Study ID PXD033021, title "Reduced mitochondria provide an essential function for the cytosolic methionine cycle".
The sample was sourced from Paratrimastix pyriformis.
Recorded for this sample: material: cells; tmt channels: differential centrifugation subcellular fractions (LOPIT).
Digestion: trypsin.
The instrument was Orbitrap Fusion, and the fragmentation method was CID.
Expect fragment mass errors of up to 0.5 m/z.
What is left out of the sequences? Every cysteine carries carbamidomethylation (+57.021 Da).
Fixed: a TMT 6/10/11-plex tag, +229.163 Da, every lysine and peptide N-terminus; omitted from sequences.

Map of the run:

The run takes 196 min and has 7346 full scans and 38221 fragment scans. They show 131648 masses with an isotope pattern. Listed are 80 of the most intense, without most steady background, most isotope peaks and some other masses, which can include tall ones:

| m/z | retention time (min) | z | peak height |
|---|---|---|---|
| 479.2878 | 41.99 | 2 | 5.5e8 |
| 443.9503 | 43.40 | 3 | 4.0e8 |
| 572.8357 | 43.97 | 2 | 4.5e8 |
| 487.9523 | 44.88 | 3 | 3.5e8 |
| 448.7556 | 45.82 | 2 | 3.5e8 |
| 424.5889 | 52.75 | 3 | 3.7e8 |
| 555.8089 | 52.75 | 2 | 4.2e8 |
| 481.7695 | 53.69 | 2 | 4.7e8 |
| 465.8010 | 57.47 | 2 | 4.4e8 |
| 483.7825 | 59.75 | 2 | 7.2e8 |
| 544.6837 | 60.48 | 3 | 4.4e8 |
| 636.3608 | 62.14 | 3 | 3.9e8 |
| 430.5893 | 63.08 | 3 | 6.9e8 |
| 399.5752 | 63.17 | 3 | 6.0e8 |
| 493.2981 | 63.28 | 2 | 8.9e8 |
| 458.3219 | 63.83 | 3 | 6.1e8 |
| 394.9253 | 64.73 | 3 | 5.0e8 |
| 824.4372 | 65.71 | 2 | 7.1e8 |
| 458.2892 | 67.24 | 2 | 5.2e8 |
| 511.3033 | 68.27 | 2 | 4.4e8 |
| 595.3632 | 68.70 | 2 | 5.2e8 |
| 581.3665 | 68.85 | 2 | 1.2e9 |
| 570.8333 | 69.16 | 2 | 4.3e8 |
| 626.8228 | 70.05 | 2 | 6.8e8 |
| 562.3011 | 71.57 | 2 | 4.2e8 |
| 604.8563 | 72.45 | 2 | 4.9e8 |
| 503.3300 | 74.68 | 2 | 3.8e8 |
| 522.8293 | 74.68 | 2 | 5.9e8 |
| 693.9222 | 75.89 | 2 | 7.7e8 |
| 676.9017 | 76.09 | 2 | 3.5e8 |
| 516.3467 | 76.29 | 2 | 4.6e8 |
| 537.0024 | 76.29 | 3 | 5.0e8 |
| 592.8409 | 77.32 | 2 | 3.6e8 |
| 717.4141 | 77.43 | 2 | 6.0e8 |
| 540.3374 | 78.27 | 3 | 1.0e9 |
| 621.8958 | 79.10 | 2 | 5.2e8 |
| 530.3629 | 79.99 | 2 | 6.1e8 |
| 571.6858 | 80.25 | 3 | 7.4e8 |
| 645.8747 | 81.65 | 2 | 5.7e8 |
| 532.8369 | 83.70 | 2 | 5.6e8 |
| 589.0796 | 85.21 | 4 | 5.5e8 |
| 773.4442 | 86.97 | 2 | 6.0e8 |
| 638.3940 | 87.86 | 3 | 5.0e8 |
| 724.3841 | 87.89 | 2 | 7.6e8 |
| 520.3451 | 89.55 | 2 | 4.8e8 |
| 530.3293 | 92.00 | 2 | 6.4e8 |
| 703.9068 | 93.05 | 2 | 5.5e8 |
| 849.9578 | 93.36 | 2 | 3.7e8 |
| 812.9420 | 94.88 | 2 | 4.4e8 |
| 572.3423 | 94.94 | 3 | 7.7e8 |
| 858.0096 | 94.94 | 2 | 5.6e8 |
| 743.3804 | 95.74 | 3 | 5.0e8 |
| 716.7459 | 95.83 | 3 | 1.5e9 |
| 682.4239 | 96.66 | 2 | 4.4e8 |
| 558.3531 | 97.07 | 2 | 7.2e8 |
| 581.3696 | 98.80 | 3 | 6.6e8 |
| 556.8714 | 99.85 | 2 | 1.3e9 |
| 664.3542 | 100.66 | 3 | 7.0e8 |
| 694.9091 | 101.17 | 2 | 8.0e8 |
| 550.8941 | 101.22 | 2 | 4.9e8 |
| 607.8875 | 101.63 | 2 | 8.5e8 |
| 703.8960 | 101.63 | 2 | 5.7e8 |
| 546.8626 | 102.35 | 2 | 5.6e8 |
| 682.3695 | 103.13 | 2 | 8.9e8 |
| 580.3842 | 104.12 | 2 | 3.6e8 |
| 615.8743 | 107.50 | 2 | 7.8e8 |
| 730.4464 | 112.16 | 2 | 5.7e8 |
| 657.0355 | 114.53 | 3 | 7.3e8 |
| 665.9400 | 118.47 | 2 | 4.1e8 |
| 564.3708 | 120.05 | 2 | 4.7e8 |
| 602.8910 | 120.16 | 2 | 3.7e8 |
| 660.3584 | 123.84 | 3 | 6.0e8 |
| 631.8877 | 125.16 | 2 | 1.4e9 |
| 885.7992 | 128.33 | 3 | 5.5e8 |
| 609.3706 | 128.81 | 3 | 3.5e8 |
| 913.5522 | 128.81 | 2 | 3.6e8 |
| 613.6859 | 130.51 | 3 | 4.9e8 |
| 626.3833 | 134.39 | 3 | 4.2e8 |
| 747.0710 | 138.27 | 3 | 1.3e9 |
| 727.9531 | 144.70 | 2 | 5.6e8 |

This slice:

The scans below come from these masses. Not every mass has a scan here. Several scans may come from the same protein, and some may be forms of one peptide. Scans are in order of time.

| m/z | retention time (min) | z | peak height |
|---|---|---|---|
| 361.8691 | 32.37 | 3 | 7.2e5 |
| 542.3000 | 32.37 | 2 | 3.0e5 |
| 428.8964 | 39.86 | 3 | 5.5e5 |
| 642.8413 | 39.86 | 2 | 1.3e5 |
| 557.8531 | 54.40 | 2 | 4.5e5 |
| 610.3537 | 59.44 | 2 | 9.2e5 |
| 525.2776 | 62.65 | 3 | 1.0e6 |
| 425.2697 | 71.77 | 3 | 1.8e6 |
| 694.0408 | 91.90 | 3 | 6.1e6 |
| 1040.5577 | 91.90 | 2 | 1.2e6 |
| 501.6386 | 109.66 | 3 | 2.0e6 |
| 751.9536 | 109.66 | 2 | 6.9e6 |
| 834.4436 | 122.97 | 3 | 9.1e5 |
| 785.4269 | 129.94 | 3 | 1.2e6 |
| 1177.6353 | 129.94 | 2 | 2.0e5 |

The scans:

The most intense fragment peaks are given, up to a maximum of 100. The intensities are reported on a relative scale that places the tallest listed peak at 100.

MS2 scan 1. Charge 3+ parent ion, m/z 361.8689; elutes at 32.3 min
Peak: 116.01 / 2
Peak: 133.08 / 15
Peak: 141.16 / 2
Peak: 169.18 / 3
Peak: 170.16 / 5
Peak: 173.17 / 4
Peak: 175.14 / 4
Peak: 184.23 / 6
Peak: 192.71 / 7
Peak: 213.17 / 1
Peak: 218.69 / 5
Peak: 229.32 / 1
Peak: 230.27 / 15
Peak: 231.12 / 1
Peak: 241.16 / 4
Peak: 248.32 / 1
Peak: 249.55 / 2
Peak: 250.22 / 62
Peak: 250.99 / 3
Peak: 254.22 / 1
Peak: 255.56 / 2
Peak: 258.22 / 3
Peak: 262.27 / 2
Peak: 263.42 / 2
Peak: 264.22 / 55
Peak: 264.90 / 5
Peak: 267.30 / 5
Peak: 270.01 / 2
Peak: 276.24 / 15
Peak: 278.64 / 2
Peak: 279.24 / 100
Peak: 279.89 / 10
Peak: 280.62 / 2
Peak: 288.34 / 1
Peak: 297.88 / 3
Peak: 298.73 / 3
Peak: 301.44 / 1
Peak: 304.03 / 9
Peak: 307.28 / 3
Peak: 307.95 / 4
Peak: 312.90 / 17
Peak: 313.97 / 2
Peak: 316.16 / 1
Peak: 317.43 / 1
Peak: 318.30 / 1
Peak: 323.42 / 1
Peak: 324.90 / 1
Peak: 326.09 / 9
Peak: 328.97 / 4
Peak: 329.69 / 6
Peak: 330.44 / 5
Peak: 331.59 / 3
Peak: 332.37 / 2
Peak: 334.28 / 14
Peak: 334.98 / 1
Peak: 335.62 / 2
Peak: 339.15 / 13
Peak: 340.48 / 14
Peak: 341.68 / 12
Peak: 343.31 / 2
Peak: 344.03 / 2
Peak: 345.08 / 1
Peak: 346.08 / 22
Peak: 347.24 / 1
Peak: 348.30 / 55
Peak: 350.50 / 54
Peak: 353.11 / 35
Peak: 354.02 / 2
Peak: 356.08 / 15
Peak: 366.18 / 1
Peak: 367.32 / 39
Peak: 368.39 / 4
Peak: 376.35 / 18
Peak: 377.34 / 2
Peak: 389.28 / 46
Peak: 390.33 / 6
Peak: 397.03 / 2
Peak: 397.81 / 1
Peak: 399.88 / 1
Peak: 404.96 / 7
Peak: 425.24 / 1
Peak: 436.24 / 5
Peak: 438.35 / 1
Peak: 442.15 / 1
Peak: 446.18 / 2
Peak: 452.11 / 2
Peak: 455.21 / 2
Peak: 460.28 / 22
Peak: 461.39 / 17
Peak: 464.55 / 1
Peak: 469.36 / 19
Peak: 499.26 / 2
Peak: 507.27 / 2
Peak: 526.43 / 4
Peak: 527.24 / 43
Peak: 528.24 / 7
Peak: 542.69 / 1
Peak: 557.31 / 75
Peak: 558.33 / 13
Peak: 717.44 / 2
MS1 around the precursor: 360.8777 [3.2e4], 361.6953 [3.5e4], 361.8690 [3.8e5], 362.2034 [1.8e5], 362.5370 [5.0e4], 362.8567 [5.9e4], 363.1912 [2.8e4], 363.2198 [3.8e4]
Possible sequences:
1. HCPALTR	99%
From: F-box domain-containing protein (PAPYR_10428, A0ABQ8U5X7)
Explained peaks: 279.24 [y5 2+]; 557.31 [y5]; 264.22 [b2 2+]; 348.30 [b4 2+]; 389.28 [y3]; 527.24 [b2]; 367.32 [b1]; 460.28 [y4]; 312.90 [b3 2+]; 276.24 [y2]; 356.08 [p-H2O 3+]; 339.15 [b4-H2O 2+ or a1]; 558.33 [y5 13C]; 528.24 [b2 13C]; 390.33 [y3 13C]; 368.39 [b1 13C]; 175.14 [y1]; 455.21 [b6 2+]

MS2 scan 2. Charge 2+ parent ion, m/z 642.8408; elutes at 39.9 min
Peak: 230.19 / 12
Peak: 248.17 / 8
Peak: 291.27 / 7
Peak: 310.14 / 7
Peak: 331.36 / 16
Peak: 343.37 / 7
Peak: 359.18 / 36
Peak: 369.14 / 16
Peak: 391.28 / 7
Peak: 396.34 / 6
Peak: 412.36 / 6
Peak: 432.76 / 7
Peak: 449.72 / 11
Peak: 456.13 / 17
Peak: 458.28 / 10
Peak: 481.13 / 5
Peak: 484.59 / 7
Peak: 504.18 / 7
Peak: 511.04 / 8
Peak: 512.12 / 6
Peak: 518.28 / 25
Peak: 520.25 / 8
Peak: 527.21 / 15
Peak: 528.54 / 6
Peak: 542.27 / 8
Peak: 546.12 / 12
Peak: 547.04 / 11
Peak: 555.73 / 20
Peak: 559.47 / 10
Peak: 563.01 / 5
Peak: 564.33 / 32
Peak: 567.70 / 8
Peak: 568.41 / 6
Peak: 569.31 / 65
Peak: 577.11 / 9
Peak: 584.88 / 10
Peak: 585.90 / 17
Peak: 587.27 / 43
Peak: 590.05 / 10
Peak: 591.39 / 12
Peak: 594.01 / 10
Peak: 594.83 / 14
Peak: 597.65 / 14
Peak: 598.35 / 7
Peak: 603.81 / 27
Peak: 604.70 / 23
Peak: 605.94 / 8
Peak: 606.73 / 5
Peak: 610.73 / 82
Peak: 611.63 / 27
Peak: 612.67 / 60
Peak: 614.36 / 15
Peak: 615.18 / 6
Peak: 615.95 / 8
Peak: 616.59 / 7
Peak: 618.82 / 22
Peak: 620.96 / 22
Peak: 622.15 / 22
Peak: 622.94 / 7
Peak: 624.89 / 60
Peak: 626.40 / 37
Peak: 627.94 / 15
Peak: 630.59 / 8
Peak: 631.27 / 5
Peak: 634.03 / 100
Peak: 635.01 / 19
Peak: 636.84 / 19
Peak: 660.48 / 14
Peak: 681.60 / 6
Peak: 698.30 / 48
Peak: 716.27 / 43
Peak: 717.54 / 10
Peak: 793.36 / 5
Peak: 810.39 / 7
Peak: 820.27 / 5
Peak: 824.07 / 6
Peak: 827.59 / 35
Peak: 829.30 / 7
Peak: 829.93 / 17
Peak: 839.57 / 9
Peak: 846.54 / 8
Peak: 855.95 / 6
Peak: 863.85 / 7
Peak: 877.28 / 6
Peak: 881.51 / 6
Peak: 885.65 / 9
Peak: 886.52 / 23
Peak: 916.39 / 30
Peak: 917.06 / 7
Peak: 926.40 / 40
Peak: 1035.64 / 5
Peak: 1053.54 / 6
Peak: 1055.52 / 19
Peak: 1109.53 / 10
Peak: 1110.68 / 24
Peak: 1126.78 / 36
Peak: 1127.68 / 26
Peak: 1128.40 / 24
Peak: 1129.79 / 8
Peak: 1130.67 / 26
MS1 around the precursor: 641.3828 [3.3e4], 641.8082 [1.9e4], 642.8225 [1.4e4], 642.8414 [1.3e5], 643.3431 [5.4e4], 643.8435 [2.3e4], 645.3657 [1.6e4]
Possible sequences:
1. EVEEISHGR	99%
From: Transmembrane protein 19 (PAPYR_7698, A0ABQ8UCG1)
Explained peaks: 634.03 [p-H2O 2+]; 569.31 [y5]; 698.30 [y6]; 587.27 [b3]; 716.27 [b4]; 926.40 [y8]; 359.18 [b1]; 916.39 [b6]; 456.13 [y4]; 369.14 [y3]; 458.28 [b2]; 829.30 [b5]; 810.39 [y7-NH3]; 1053.54 [b7]

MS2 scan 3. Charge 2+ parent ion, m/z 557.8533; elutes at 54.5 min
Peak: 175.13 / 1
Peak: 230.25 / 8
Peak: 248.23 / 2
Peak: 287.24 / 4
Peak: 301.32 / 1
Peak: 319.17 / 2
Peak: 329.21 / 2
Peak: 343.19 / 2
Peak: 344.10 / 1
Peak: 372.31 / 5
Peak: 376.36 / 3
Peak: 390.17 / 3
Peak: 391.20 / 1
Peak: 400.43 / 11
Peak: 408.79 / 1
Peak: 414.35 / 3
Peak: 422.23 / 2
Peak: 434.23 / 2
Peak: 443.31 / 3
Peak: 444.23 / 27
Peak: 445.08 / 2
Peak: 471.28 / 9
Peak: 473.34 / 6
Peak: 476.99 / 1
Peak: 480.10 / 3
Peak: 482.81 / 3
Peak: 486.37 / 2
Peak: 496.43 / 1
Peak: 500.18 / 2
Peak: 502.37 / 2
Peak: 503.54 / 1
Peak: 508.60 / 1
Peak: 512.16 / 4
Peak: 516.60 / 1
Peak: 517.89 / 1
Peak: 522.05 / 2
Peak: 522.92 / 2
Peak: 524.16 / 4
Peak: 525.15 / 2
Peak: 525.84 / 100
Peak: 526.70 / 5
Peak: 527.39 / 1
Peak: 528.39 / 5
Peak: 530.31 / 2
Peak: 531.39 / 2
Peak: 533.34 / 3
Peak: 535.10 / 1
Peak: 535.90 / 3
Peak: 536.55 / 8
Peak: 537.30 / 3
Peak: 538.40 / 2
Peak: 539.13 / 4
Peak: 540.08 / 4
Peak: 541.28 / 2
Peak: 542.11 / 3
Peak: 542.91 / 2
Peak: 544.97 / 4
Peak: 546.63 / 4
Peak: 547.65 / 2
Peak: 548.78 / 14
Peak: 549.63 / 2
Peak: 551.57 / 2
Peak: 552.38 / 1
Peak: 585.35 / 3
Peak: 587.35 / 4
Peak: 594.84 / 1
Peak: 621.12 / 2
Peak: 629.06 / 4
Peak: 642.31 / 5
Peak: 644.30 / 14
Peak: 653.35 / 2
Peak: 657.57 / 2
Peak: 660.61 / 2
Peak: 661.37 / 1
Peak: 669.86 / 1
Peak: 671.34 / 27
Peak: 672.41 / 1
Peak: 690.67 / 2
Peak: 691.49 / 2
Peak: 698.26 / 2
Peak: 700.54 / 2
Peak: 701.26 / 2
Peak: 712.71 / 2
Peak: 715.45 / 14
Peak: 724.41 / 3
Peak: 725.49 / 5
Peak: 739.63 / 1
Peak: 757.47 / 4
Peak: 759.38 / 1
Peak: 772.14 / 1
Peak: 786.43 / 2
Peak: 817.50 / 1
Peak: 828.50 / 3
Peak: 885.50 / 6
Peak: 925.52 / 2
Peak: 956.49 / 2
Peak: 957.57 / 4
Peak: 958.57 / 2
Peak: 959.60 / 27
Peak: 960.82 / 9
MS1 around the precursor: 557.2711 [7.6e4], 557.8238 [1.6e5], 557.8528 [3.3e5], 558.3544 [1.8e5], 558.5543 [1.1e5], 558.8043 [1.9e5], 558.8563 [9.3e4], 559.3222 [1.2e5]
Possible sequences:
1. GLAGGGPK	99%
From: F-box domain-containing protein (PAPYR_10428, A0ABQ8U5X7)
Explained peaks: 548.78 [p-H2O 2+]; 715.45 [y6]; 644.30 [y5]; 400.43 [b2]; 471.28 [b3]; 473.34 [y2]; 372.31 [a2]; 528.39 [b4]; 642.31 [b6]; 587.35 [y4]; 287.24 [b1]; 828.50 [y7]; 376.36 [y1]; 443.31 [a3]; 585.35 [b5]

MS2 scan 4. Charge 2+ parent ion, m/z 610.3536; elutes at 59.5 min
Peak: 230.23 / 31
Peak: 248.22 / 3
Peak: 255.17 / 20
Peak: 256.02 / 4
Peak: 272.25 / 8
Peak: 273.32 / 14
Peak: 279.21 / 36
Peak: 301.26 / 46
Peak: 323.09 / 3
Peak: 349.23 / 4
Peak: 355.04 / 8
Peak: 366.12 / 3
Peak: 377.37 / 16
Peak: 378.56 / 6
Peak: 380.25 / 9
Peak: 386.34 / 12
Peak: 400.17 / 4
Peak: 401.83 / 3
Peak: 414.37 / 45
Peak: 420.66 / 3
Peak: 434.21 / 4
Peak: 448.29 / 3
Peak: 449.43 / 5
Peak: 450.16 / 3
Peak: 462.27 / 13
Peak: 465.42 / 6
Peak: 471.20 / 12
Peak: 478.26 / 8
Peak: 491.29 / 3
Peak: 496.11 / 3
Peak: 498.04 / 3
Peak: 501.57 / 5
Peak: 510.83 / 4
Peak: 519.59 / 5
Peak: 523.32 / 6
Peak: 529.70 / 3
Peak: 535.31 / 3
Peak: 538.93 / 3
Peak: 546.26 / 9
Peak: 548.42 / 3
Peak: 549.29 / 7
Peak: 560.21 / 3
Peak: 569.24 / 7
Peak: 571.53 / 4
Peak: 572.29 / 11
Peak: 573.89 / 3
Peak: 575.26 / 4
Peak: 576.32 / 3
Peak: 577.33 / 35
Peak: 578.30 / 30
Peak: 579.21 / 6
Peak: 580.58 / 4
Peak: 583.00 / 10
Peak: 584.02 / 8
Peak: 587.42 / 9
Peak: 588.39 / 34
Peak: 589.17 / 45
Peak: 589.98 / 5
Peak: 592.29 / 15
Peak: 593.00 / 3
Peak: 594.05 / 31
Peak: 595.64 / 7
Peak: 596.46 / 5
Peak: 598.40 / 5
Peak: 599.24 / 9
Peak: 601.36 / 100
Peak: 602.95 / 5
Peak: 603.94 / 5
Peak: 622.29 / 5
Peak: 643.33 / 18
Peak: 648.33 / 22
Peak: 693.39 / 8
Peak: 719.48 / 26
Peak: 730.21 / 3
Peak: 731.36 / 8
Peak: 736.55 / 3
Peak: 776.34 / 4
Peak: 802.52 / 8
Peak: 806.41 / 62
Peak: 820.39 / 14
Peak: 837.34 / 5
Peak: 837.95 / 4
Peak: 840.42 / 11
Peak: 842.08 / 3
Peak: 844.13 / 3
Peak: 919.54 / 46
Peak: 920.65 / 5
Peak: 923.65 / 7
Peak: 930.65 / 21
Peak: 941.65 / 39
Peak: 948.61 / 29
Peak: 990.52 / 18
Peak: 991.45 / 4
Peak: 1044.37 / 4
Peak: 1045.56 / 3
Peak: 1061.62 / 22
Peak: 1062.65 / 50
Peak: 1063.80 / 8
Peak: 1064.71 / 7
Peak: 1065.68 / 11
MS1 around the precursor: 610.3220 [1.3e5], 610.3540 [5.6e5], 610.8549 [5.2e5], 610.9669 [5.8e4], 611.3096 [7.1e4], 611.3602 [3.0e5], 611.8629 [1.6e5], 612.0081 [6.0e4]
Possible sequences:
1. AIYAATQPR	99%
From: Uncharacterized protein (PAPYR_2214, A0ABQ8URX1)
Explained peaks: 601.36 [p-H2O 2+]; 806.41 [y7]; 919.54 [y8]; 301.26 [b1]; 414.37 [b2]; 577.33 [b3]; 948.61 [b7]; 719.48 [b5]; 648.33 [b4]; 930.65 [b7-H2O]; 255.17 [y2-NH3]; 643.33 [y6]; 273.32 [a1]; 820.39 [b6]; 386.34 [a2]; 572.29 [y5]; 802.52 [b6-H2O]; 272.25 [y2]; 400.17 [y3]

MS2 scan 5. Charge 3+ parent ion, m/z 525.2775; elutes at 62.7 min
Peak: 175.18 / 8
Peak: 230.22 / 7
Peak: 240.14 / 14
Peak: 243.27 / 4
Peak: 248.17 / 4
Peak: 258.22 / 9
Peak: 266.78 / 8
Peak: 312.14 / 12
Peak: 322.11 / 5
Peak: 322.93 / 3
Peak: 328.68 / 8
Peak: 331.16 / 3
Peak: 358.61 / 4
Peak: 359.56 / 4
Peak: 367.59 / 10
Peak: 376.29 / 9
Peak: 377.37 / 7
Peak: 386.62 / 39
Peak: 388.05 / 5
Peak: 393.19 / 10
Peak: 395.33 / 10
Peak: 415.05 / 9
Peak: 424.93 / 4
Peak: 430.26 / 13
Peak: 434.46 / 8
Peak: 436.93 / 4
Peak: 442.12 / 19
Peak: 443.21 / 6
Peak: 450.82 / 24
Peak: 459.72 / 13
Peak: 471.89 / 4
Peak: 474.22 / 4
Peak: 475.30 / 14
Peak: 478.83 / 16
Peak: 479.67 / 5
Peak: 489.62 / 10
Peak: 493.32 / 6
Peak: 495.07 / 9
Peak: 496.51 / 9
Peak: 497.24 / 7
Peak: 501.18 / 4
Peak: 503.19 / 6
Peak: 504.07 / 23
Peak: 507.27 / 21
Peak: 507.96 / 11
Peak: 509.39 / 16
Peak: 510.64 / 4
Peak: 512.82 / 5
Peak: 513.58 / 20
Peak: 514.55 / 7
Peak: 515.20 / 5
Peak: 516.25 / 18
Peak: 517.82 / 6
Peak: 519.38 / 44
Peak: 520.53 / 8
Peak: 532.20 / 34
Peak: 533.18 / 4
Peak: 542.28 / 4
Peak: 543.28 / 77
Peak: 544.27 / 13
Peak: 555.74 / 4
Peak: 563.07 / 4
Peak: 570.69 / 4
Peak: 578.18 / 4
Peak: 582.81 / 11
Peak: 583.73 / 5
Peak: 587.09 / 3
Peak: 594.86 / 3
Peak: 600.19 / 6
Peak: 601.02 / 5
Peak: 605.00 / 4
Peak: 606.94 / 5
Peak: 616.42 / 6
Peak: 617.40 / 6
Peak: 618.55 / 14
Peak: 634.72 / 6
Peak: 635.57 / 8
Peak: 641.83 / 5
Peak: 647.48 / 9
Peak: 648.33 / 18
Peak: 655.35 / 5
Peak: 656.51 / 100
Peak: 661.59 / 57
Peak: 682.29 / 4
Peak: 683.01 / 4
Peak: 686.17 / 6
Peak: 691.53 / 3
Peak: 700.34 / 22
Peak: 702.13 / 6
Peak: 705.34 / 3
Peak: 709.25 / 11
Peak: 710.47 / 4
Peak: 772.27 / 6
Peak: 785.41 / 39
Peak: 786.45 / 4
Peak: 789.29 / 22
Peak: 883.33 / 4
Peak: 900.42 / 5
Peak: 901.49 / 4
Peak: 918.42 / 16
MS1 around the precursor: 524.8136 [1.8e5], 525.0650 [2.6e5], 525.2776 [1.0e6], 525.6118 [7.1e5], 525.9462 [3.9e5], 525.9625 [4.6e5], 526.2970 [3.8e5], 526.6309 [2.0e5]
Possible sequences:
1. AEIIEQEGYHR	99%
From: F-box domain-containing protein (PAPYR_10428, A0ABQ8U5X7)
Explained peaks: 656.51 [b4]; 543.28 [b3]; 661.59 [y5]; 519.38 [p-H2O 3+]; 785.41 [b5]; 532.20 [y4]; 789.29 [y6]; 700.34 [b10 2+]; 516.25 [y8 2+]; 918.42 [y7]; 475.30 [y3]; 544.27 [b3 13C]; 459.72 [y7 2+]; 430.26 [b2]; 312.14 [y2]; 395.33 [y6 2+]; 393.19 [b5 2+]; 175.18 [y1]; 786.45 [b5 13C]; 533.18 [y4 13C]

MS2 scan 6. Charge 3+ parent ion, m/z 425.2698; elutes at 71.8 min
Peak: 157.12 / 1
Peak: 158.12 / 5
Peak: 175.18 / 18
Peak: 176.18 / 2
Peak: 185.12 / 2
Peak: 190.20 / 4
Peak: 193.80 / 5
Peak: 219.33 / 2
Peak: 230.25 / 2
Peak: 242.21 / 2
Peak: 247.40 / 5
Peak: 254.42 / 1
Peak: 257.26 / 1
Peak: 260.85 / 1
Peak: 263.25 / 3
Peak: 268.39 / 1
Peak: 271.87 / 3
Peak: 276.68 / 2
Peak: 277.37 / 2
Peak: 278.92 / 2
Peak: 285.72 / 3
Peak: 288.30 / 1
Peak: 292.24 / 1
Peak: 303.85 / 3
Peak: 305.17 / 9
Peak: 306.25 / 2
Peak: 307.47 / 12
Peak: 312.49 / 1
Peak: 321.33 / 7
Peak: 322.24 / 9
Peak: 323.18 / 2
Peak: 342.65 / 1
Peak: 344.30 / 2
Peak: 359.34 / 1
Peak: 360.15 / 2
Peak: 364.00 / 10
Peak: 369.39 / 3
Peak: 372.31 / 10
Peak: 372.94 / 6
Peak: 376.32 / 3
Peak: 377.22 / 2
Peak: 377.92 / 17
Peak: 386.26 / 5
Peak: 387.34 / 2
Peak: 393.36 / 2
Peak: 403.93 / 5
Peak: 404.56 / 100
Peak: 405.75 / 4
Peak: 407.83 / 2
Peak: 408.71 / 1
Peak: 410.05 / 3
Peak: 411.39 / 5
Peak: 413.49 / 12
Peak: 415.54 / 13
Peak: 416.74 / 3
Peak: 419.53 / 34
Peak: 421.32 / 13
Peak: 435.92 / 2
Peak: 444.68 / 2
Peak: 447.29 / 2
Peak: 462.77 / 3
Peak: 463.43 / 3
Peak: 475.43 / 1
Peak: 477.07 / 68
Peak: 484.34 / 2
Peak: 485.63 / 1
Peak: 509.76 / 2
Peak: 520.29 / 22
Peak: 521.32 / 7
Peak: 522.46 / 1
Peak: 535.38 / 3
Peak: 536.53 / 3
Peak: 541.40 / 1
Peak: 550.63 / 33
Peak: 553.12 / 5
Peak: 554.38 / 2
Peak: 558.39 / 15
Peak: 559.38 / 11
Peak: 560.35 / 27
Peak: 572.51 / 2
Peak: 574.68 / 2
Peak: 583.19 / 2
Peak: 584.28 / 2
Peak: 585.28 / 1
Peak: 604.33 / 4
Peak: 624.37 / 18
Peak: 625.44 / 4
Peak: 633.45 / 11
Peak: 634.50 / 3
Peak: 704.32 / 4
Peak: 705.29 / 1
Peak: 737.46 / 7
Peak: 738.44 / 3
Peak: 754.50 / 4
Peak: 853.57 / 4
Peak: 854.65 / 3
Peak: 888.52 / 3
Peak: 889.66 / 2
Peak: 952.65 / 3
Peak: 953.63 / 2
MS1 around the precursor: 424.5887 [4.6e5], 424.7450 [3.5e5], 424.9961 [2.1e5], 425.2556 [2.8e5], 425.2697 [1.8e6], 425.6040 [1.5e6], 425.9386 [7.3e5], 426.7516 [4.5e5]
Possible sequences:
1. RPSALVVFR	99%
From: Fungal lipase-like domain-containing protein (PAPYR_12405, A0ABQ8U6H4)
Explained peaks: 477.07 [b7 2+]; 419.53 [p-H2O 3+]; 550.63 [b8 2+]; 520.29 [y4]; 624.37 [b4-NH3]; 175.18 [y1]; 377.92 [b5 2+]; 421.32 [y3]; 633.45 [y5]; 322.24 [y2]; 305.17 [y2-NH3]; 321.33 [b4 2+]; 521.32 [y4 13C]; 158.12 [y1-NH3]; 386.26 [b1]; 625.44 [b4-NH3 13C]; 754.50 [b5]; 853.57 [b6]; 888.52 [y8]; 952.65 [b7]; 634.50 [y5 13C]; 854.65 [b6 13C]; 242.21 [b2 2+]; 889.66 [y8 13C]; 953.63 [b7 13C]

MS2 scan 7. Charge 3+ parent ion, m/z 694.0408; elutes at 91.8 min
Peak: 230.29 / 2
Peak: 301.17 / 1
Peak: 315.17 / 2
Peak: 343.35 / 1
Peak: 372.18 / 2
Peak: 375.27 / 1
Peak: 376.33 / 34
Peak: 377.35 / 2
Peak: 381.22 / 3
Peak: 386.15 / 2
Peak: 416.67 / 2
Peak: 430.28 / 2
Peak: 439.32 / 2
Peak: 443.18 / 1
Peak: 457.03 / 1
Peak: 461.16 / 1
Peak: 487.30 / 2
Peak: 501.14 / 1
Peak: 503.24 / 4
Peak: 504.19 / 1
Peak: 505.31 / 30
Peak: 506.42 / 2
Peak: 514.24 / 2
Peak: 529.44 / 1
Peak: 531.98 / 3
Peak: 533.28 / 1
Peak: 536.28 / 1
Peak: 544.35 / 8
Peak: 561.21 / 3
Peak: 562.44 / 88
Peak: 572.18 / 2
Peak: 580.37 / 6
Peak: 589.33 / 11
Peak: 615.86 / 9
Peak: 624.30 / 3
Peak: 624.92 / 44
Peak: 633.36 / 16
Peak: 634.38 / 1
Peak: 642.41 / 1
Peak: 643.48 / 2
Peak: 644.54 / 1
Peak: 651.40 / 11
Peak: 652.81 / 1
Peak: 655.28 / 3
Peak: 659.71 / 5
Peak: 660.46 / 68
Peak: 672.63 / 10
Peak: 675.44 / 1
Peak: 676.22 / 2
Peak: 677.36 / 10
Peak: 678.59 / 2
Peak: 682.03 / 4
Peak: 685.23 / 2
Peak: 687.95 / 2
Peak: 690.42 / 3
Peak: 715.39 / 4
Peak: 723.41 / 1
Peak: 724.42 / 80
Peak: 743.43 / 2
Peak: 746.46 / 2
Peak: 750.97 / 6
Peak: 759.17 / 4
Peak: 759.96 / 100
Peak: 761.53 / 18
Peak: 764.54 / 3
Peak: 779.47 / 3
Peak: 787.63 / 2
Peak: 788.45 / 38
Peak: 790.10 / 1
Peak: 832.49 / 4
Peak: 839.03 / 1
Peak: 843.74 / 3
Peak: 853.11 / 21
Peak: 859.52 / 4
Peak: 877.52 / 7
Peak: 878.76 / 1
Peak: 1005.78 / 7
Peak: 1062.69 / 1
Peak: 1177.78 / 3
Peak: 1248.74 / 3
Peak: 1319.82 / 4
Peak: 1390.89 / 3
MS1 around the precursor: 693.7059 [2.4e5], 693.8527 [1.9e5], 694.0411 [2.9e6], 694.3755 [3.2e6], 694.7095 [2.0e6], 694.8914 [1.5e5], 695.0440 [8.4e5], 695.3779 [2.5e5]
Possible sequences:
1. LGNYSLQGDAAAGAGEK	99%
From: UNC93-like protein MFSD11 (PAPYR_659, A0ABQ8UU54)
Explained peaks: 759.96 [b14 2+]; 562.44 [y3]; 724.42 [b13 2+]; 660.46 [b11 2+]; 624.92 [b10 2+]; 788.45 [b15 2+]; 376.33 [y1]; 505.31 [y2]; 853.11 [b16 2+]; 761.53 [y6]; 633.36 [y4]; 589.33 [b9 2+]; 651.40 [b11-H2O 2+]; 672.63 [y5-H2O]; 677.36 [b4]; 615.86 [b10-H2O 2+]; 544.35 [y3-H2O]; 1005.78 [b7]; 877.52 [b6]; 750.97 [b14-H2O 2+]; 580.37 [b9-H2O 2+]; 1319.82 [b11]; 715.39 [b13-H2O 2+]; 859.52 [b6-H2O]; 832.49 [y7]; 779.47 [b15-H2O 2+]; 531.98 [b8 2+]; 690.42 [y5]; 1390.89 [b12]; 1248.74 [b10]; 764.54 [b5]; 381.22 [y6 2+]; 1177.78 [b9]; 514.24 [b3]; 506.42 [y2 13C]; 377.35 [y1 13C]; 634.38 [y4 13C]

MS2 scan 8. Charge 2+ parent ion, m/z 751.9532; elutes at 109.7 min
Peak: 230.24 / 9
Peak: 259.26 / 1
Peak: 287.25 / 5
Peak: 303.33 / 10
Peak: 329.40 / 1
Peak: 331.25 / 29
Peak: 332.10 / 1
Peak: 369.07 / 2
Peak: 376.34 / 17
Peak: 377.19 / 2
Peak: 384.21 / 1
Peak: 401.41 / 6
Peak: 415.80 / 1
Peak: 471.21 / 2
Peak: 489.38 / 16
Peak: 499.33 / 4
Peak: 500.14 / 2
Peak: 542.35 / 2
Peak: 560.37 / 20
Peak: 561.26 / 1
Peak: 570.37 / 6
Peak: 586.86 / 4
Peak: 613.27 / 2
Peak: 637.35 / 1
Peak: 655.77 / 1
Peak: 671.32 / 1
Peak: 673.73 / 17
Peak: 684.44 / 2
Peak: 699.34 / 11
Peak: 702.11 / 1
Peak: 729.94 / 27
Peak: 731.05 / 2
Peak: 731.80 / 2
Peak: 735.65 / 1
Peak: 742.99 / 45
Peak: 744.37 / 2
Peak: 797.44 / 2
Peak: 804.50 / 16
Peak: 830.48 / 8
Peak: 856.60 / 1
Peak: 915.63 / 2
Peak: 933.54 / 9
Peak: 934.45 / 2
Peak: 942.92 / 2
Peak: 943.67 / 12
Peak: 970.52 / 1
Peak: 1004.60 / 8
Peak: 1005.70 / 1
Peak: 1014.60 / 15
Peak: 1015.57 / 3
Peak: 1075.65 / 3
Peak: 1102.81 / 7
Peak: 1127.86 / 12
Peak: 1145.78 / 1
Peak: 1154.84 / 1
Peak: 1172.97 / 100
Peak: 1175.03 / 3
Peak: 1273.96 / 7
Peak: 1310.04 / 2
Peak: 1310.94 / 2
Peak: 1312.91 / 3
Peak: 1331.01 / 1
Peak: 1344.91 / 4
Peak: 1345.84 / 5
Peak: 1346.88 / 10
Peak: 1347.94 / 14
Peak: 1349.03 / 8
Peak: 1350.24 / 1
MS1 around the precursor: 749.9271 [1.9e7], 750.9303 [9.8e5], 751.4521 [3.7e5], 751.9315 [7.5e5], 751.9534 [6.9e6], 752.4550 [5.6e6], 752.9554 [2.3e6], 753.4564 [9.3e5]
Possible sequences:
1. TPAAEMLALK	99%
From: Replication protein A subunit (PAPYR_1678, A0ABQ8UX76)
Explained peaks: 1172.97 [y9]; 742.99 [p-H2O 2+]; 331.25 [b1]; 560.37 [y3]; 376.34 [y1]; 673.73 [y4]; 489.38 [y2]; 804.50 [y5]; 1014.60 [b8]; 1127.86 [b9]; 943.67 [b7]; 699.34 [b5]; 303.33 [a1]; 933.54 [y6]; 830.48 [b6]; 1004.60 [y7]; 570.37 [b4]; 499.33 [b3]; 586.86 [y9 2+]; 1075.65 [y8]; 1015.57 [b8 13C]; 500.14 [b3 13C]; 934.45 [y6 13C]; 377.19 [y1 13C]; 561.26 [y3 13C]; 1005.70 [y7 13C]

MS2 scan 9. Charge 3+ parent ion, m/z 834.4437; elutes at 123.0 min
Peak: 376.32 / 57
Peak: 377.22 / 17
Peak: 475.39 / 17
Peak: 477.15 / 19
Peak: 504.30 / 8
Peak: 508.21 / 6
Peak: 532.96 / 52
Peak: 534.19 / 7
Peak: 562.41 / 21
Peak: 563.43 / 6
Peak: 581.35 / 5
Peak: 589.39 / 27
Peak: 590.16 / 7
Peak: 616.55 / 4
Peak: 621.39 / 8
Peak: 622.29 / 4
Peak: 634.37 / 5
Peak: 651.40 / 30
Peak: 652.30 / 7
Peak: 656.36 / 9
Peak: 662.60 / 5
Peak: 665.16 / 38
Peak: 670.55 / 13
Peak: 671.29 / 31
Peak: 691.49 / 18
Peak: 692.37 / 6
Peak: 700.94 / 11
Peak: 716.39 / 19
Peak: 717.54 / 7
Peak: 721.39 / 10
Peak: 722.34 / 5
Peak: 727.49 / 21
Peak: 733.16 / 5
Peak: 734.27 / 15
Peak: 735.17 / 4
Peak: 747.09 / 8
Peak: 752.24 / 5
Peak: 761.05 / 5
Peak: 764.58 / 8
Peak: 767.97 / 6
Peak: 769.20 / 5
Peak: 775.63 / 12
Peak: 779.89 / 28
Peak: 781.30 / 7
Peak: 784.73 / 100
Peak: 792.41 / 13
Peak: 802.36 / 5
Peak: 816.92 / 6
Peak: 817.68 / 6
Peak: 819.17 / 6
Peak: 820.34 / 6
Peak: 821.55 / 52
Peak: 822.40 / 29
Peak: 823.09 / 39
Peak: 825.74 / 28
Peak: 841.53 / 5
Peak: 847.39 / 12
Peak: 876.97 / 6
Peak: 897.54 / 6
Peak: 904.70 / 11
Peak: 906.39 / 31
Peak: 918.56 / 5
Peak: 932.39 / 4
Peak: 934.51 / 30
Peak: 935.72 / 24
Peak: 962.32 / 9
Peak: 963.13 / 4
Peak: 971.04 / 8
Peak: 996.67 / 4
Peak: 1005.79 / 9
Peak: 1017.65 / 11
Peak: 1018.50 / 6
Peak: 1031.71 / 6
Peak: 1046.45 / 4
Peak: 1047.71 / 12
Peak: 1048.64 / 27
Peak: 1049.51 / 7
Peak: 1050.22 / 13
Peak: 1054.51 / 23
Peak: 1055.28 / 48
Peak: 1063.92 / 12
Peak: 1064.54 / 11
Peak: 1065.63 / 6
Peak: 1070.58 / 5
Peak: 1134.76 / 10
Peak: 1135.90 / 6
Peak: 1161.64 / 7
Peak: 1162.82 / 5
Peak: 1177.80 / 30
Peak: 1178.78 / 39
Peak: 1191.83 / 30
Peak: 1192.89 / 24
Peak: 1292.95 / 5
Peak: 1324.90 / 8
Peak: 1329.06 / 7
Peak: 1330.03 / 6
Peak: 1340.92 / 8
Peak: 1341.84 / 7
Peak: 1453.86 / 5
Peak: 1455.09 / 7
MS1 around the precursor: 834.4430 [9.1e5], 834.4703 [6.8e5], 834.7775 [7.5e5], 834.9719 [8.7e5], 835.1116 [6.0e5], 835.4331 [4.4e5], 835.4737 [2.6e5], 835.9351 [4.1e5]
Possible sequences:
1. FCAIASNAIYLNNEESVK	99%
From: Fungal lipase-like domain-containing protein (PAPYR_12405, A0ABQ8U6H4)
Explained peaks: 784.73 [b12 2+]; 376.32 [y1]; 532.96 [b8 2+]; 671.29 [b10 2+]; 906.39 [b14 2+]; 1177.80 [b9]; 934.51 [y6]; 589.39 [b9 2+]; 1048.64 [y7]; 562.41 [y3]; 727.49 [b11 2+]; 691.49 [y4]; 475.39 [y2]; 792.41 [b5]; 1063.92 [b17 2+]; 775.63 [b12-H2O 2+]; 1064.54 [b8]; 721.39 [b4]; 1049.51 [y7 13C]; 1161.64 [y8]; 692.37 [y4 13C]; 1065.63 [b8 13C]; 563.43 [y3 13C]; 1453.86 [b11]; 1162.82 [y8 13C]; 841.53 [b13 2+]; 722.34 [b4 13C]

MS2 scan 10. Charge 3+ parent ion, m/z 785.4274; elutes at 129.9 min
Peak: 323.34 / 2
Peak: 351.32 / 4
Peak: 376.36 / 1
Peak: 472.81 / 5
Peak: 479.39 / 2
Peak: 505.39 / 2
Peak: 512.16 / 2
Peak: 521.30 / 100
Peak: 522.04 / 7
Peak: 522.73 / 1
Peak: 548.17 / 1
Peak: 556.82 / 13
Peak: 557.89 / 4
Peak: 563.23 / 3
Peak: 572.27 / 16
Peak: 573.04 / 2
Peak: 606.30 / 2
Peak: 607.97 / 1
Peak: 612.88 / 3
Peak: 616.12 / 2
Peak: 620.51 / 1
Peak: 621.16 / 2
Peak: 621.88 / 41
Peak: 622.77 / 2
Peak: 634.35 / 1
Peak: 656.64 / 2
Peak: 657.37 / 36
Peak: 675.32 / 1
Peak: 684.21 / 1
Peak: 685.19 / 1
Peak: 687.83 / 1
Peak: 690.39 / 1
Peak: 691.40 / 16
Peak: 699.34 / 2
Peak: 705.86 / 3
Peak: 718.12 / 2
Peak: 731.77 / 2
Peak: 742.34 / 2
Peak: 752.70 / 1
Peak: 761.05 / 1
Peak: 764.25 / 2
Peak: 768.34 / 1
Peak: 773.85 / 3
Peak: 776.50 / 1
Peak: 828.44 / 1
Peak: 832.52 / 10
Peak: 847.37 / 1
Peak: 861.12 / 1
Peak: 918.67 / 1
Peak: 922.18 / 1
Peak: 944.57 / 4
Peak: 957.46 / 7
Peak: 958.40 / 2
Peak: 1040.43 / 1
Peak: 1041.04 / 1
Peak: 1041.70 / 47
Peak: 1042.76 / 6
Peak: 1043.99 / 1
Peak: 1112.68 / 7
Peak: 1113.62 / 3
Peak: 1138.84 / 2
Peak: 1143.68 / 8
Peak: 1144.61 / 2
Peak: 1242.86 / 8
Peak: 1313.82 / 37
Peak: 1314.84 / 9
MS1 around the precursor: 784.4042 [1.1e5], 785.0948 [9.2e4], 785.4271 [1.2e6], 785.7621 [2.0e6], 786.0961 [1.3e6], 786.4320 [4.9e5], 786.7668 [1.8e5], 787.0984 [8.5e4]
Possible sequences:
1. IGLADEEWVAPPGVGEEK	99%
From: F-box domain-containing protein (PAPYR_10428, A0ABQ8U5X7)
Explained peaks: 521.30 [y8 2+]; 1041.70 [y8]; 621.88 [b9 2+]; 1313.82 [b10]; 657.37 [b10 2+]; 691.40 [y4]; 572.27 [b8 2+]; 556.82 [y9 2+]; 832.52 [b14 2+]; 1314.84 [b10 13C]; 1143.68 [b8]; 1242.86 [b9]; 957.46 [b7]; 1112.68 [y9]; 1042.76 [y8 13C]; 472.81 [y7 2+]; 944.57 [y7]; 1113.62 [y9 13C]; 612.88 [b9-H2O 2+]; 705.86 [b11 2+]; 958.40 [b7 13C]; 505.39 [y2]; 479.39 [b7 2+]; 1144.61 [b8 13C]

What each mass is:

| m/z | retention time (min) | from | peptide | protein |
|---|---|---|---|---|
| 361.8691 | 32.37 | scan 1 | HCPALTR | F-box domain-containing protein (A0ABQ8U5X7) |
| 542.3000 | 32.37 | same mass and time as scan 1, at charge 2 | HCPALTR | F-box domain-containing protein (A0ABQ8U5X7) |
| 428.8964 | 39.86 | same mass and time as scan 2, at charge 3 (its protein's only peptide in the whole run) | EVEEISHGR | Transmembrane protein 19 (A0ABQ8UCG1) (rests on one peptide) |
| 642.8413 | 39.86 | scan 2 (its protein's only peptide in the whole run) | EVEEISHGR | Transmembrane protein 19 (A0ABQ8UCG1) (rests on one peptide) |
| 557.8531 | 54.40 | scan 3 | GLAGGGPK | F-box domain-containing protein (A0ABQ8U5X7) |
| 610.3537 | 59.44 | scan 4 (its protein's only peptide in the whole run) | AIYAATQPR | Uncharacterized protein (A0ABQ8URX1) (rests on one peptide) |
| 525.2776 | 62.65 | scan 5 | AEIIEQEGYHR | F-box domain-containing protein (A0ABQ8U5X7) |
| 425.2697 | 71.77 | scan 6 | RPSALVVFR | Fungal lipase-like domain-containing protein (A0ABQ8U6H4) |
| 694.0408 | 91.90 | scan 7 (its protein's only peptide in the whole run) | LGNYSLQGDAAAGAGEK | UNC93-like protein MFSD11 (A0ABQ8UU54) (rests on one peptide) |
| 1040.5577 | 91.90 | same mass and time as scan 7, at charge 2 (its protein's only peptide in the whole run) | LGNYSLQGDAAAGAGEK | UNC93-like protein MFSD11 (A0ABQ8UU54) (rests on one peptide) |
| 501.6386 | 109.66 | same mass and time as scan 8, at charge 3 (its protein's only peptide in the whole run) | TPAAEMLALK | Replication protein A subunit (A0ABQ8UX76) (rests on one peptide) |
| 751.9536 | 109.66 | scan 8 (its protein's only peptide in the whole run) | TPAAEMLALK | Replication protein A subunit (A0ABQ8UX76) (rests on one peptide) |
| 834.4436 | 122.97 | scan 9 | FCAIASNAIYLNNEESVK | Fungal lipase-like domain-containing protein (A0ABQ8U6H4) |
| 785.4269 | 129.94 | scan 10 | IGLADEEWVAPPGVGEEK | F-box domain-containing protein (A0ABQ8U5X7) |
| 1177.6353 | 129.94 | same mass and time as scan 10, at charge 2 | IGLADEEWVAPPGVGEEK | F-box domain-containing protein (A0ABQ8U5X7) |

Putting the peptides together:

- Scans 1, 3, 5 and 10: 4 peptides of F-box domain-containing protein (PAPYR_10428, A0ABQ8U5X7). These scans cover residues 274-281, 328-345, 808-814 and 1389-1399 of its 1430 residues.
- Scans 6 and 9: 2 peptides of Fungal lipase-like domain-containing protein (PAPYR_12405, A0ABQ8U6H4). These scans cover residues 21-38 and 78-86 of its 232 residues.